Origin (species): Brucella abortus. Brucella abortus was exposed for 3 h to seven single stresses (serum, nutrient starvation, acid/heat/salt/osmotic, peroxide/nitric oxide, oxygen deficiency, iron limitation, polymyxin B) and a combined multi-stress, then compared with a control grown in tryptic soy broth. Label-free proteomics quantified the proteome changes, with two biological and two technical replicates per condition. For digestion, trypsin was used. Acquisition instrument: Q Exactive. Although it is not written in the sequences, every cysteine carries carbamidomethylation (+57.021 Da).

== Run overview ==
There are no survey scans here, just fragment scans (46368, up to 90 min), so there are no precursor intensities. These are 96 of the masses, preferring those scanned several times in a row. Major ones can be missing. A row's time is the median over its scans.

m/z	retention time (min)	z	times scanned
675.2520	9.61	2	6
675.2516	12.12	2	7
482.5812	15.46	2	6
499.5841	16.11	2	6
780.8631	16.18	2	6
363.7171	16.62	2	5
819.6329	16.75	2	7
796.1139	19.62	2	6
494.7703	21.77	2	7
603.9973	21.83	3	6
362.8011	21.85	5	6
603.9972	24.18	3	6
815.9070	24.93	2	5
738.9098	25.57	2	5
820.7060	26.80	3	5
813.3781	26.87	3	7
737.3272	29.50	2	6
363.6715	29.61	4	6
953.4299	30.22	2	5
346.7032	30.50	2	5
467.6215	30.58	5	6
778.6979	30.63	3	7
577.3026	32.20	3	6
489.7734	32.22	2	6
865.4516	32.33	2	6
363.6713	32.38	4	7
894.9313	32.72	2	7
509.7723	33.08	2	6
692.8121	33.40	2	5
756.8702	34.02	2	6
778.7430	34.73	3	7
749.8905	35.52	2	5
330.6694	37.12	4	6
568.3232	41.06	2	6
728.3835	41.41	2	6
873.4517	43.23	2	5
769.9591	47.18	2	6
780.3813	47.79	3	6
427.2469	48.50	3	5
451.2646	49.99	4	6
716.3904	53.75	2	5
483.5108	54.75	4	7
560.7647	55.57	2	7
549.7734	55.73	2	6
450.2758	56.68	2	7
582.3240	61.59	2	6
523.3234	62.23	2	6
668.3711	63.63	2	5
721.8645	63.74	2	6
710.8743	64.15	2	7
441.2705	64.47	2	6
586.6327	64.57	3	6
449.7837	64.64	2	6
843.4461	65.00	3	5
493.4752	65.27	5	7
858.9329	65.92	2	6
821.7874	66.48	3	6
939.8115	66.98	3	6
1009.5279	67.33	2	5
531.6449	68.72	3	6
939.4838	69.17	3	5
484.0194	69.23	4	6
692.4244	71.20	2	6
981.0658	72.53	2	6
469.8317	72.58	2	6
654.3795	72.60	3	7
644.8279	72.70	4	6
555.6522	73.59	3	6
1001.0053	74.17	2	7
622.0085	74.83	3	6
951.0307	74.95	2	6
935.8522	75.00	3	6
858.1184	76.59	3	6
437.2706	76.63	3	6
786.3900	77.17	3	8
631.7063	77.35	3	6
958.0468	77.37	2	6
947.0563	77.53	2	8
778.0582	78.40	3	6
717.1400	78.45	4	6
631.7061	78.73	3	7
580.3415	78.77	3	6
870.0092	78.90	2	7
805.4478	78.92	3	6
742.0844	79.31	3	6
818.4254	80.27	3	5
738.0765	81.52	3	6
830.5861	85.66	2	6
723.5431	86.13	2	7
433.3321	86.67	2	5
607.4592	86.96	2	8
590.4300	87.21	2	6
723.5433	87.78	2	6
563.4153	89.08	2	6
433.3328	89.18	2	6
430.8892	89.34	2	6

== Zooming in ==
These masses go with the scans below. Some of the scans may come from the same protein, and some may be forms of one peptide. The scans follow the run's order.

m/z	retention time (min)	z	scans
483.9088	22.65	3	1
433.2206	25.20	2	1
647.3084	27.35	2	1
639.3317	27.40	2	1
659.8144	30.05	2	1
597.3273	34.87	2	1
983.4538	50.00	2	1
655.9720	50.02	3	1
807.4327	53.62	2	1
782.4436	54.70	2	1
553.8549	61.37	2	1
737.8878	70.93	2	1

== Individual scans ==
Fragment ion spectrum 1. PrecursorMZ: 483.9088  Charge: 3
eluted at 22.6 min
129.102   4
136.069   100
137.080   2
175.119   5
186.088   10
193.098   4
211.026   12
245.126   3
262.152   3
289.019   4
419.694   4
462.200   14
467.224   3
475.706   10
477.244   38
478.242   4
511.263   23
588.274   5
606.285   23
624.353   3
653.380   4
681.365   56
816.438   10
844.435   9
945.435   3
Peak labels:
ion	m/z
y1	175.119
y2-NH3	245.126
y2	262.152
y5	477.244
b9-H2O++	478.242
b5	511.263
y6-H2O	588.274
y6	606.285
b6	624.353
b7	681.365
a8	816.438
b8	844.435
Candidate peptides: {"RPAADLGYEGGTSR": 0.99}
Protein: Uncharacterized protein (BruAb2_0404, Q578V1)

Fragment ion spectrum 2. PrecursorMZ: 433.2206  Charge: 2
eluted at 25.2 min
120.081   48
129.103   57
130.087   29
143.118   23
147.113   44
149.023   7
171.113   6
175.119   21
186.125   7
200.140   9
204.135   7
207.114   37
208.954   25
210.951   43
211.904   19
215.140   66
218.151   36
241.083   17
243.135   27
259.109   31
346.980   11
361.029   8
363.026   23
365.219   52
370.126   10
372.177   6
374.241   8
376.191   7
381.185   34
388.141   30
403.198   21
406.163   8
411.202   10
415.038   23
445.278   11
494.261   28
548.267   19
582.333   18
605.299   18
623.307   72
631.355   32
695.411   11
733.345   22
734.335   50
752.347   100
Peak labels:
ion	m/z
F immonium	120.081
y1-H2O	129.103
y1-NH3	130.087
y1	147.113
y2-H2O	200.140
a2	215.140
y2	218.151
b2	243.135
y3	365.219
b3	372.177
int EEF	406.163
y4	494.261
y5-H2O	605.299
y5	623.307
y6-H2O	734.335
y6	752.347
Candidate peptides: {"IEEEFAK": 0.99}
Protein: Uncharacterized protein (BruAb2_0404, Q578V1)

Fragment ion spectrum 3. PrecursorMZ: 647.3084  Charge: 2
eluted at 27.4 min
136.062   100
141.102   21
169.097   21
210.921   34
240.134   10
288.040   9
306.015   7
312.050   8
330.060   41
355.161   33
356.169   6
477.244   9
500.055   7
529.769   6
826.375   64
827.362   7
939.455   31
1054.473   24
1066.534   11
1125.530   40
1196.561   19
Peak labels:
ion	m/z
a2	141.102
b2	169.097
b3	240.134
b4	355.161
y5	477.244
y8	826.375
y9	939.455
y10	1054.473
y11	1125.530
y12	1196.561
Candidate peptides: {"PAADLGYEGGTSR": 0.99}
Protein: Uncharacterized protein (BruAb2_0404, Q578V1)

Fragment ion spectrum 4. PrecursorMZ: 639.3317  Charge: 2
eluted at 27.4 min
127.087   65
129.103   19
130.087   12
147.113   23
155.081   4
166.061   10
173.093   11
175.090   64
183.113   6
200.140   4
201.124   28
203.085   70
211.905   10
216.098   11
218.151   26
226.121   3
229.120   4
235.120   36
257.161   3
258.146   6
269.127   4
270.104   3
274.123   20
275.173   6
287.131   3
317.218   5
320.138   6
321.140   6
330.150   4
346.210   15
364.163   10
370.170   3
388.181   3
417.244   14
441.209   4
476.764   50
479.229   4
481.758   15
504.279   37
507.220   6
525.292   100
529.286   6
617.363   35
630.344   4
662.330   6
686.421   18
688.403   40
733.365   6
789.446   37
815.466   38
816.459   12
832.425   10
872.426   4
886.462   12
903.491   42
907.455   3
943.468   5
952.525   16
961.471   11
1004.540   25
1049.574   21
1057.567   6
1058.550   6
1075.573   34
Peak labels:
ion	m/z
y1-H2O	129.103
y1-NH3	130.087
y1	147.113
int AT-H2O	155.081
int AT	173.093
a2	175.090
int LS-H2O	183.113
int LS	201.124
b2	203.085
int TN	216.098
y2-H2O	257.161
y2-NH3	258.146
b3	274.123
y2	275.173
y3	346.210
int ATNT	388.181
y4	417.244
y5	504.279
y11-H2O++	529.286
y6	617.363
y7	688.403
y8	789.446
y9-NH3	886.462
y9	903.491
y10	1004.540
y11-H2O	1057.567
y11-NH3	1058.550
y11	1075.573
Candidate peptides: {"AMATNTALSAAQK": 0.99}
Protein: Uncharacterized protein (BruAb2_0404, Q578V1)
Likely co-fragmented peptide: EVPHEANLAVAK (2+), giving y2 218.151, b2 229.120, y3 317.218, y7 686.421, y8 815.466, y9 952.525, b9 961.471, y10 1049.574

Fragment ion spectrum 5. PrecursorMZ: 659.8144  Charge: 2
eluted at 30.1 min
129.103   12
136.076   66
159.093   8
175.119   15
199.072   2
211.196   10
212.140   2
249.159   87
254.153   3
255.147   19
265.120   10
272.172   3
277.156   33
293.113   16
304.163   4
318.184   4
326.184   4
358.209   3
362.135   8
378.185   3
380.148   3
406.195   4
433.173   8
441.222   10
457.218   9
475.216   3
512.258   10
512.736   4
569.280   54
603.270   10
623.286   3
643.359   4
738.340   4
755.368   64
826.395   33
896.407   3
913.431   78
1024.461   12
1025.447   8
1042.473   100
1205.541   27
Peak labels:
ion	m/z
Y immonium	136.076
W immonium	159.093
y1	175.119
a2	249.159
int YE-CO	265.120
b2	277.156
int YE	293.113
y2	304.163
int YES-H2O	362.135
y6++	378.185
int YES	380.148
b3	406.195
y3	441.222
y8++	457.218
b4-H2O	475.216
y4	512.258
y9-H2O++	512.736
y5	569.280
y10++	603.270
y6-NH3	738.340
y6	755.368
y7	826.395
y8-NH3	896.407
y8	913.431
y9-H2O	1024.461
y9-NH3	1025.447
y9	1042.473
y10	1205.541
Candidate peptides: {"IYESAWGAHER": 0.99}
Protein: Uncharacterized protein (BruAb2_0404, Q578V1)

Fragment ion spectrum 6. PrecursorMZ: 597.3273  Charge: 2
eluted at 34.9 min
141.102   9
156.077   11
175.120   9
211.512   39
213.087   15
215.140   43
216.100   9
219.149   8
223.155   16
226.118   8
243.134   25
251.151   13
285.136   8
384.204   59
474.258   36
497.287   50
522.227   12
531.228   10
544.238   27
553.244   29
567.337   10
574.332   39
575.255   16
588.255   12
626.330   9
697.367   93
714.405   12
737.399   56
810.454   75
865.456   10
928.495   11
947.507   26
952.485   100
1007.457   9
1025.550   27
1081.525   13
Peak labels:
ion	m/z
y1	175.120
a2	219.149
b3	384.204
y8++	474.258
b4	497.287
y5	626.330
b6	697.367
y7	810.454
y8	947.507
Candidate peptides: {"VFHLAEPQPR": 0.99}
Protein: Epimerase/dehydratase family protein, hypothetical (BruAb1_0732, Q57E28)

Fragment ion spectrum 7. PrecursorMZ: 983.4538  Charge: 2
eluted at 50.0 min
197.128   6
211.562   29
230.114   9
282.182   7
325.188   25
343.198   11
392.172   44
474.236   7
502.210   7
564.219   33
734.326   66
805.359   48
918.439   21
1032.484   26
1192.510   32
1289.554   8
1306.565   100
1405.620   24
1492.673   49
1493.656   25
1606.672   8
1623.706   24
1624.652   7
Peak labels:
ion	m/z
b2-H2O	197.128
int TQ	230.114
b3-H2O	325.188
b3	343.198
y3	392.172
b4	474.236
int NCNL	502.210
y5	564.219
y7	734.326
y8	805.359
y9	918.439
y10	1032.484
y11	1192.510
y12-NH3	1289.554
y12	1306.565
y13	1405.620
y14	1492.673
y15-NH3	1606.672
y15	1623.706
Candidate peptides: {"LTQMSVNCNLAGLGDCGR": 0.99}
Protein: Uncharacterized protein (BruAb2_0404, Q578V1)

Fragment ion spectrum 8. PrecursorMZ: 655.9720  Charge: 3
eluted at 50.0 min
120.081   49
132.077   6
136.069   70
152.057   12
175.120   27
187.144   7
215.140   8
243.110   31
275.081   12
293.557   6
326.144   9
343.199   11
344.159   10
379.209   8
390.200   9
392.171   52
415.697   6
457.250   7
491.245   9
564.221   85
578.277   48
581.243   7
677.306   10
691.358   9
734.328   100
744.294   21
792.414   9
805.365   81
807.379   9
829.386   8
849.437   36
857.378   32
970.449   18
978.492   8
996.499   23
The same neutral mass as scan 7, at another charge and at about the same time. Recurring here: that scan's b3, y3, y5, y7 and y8.
Peak labels:
ion	m/z
y1	175.120
a2	187.144
b2	215.140
int NC	275.081
b3	343.199
y3	392.171
y5	564.221
y6	677.306
y7	734.328
y8	805.365
Candidate peptides: {"LTQMSVNCNLAGLGDCGR": 0.90}
Protein: Uncharacterized protein (BruAb2_0404, Q578V1)
Likely co-fragmented peptide: YPSGHSDILFGTISTNEK (3+), giving y3 390.200, y4 491.245, y5 578.277, b7 744.294, y7 792.414, y8 849.437, b8 857.378, y9 996.499

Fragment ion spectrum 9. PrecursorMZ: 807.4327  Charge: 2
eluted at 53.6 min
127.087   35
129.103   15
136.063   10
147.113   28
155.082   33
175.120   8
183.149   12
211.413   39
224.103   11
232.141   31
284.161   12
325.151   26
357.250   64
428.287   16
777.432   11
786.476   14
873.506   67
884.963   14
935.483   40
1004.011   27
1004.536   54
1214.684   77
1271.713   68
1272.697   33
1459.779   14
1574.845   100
Peak labels:
ion	m/z
a2	127.087
y1-H2O	129.103
y1	147.113
b2	155.082
b3-H2O	224.103
b4-H2O	325.151
y3	357.250
y4	428.287
y8	786.476
y9	873.506
y10	1004.536
y12	1214.684
y13	1271.713
y15	1459.779
Candidate peptides: {"GPSTGPLMSGTSLAPLK": 0.99}
Protein: Uncharacterized protein (BruAb2_0404, Q578V1)

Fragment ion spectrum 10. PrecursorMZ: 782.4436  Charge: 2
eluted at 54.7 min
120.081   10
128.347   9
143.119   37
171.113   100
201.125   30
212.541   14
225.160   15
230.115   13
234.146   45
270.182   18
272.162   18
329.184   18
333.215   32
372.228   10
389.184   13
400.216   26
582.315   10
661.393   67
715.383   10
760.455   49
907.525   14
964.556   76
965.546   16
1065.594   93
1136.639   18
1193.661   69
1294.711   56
Peak labels:
ion	m/z
F immonium	120.081
a2	143.119
b2	171.113
int VT	201.125
int TGA	230.115
y2	234.146
b3	270.182
int AVT	272.162
int AVTG	329.184
y3	333.215
y7	661.393
y8	760.455
y9	907.525
y10	964.556
y11	1065.594
y12	1136.639
y13	1193.661
y14	1294.711
Candidate peptides: {"VAVTGATGFVGSALVSK": 0.99}
Protein: Epimerase/dehydratase family protein, hypothetical (BruAb1_0732, Q57E28)

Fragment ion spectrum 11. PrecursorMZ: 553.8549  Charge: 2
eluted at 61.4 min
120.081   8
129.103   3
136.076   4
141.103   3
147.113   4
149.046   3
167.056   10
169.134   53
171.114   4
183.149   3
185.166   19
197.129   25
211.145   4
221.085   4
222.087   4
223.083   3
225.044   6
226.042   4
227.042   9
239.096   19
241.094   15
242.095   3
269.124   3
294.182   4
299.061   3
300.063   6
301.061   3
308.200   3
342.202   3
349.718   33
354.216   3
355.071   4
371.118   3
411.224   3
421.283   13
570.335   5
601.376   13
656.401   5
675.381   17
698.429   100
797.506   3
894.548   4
Peak labels:
ion	m/z
y1-H2O	129.103
y1	147.113
int VP-CO	169.134
int PL-CO	183.149
a2	185.166
int VP	197.129
int PL	211.145
int PVP	294.182
int PPL	308.200
y6++	349.718
int PPLI	421.283
y5	601.376
y6	698.429
y8	894.548
Candidate peptides: {"LVPVPPLIMK": 0.99}
Protein: Epimerase/dehydratase family protein, hypothetical (BruAb1_0732, Q57E28)

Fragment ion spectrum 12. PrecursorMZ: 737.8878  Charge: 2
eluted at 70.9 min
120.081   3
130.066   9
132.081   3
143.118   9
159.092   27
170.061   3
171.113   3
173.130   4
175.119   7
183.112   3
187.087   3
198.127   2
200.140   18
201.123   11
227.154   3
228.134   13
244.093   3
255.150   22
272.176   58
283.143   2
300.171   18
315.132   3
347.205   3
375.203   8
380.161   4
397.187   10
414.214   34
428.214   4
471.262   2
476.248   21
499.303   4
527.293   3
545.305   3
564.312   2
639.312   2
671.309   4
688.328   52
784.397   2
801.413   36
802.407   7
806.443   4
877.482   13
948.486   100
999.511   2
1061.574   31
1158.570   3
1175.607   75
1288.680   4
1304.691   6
Peak labels:
ion	m/z
F immonium	120.081
W immonium	159.092
y1	175.119
int IN-CO	200.140
int IN	228.134
a2	272.176
b2	300.171
y3	347.205
int NIF	375.203
b3-NH3	397.187
b3	414.214
y4	476.248
a4	499.303
b4	527.293
y6-NH3	671.309
y6	688.328
y7	801.413
y8	948.486
y9	1061.574
y10-NH3	1158.570
y10	1175.607
y11	1288.680
Candidate peptides: {"WINIFLPDEATR": 0.99}
Protein: Uncharacterized protein (BruAb2_0404, Q578V1)
Likely co-fragmented peptide: AVDGALAAELAQAFK (2+), giving b2 171.113, y5 564.312, y7 806.443, y8 877.482, y13 1304.691

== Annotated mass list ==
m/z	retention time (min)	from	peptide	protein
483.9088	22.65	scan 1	RPAADLGYEGGTSR	Uncharacterized protein (Q578V1)
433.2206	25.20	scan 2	IEEEFAK	Uncharacterized protein (Q578V1)
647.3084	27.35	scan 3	PAADLGYEGGTSR	Uncharacterized protein (Q578V1)
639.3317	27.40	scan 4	AMATNTALSAAQK	Uncharacterized protein (Q578V1)
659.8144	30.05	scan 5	IYESAWGAHER	Uncharacterized protein (Q578V1)
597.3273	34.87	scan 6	VFHLAEPQPR	Epimerase/dehydratase family protein, hypothetical (Q57E28)
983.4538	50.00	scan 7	LTQMSVNCNLAGLGDCGR	Uncharacterized protein (Q578V1)
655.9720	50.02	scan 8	LTQMSVNCNLAGLGDCGR	Uncharacterized protein (Q578V1)
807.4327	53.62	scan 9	GPSTGPLMSGTSLAPLK	Uncharacterized protein (Q578V1)
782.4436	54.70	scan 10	VAVTGATGFVGSALVSK	Epimerase/dehydratase family protein, hypothetical (Q57E28)
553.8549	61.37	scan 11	LVPVPPLIMK	Epimerase/dehydratase family protein, hypothetical (Q57E28)
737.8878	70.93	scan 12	WINIFLPDEATR	Uncharacterized protein (Q578V1)

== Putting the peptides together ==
- Scans 1, 2, 3, 4, 5, 7, 8, 9 and 12: 8 peptides of Uncharacterized protein (BruAb2_0404, Q578V1). These scans cover residues 26-49, 63-69, 116-129, 170-186, 196-207 and 268-285 of its 340 residues.
- Scans 6, 10 and 11: 3 peptides of Epimerase/dehydratase family protein, hypothetical (BruAb1_0732, Q57E28). These scans cover residues 3-19, 202-211 and 230-239 of its 289 residues.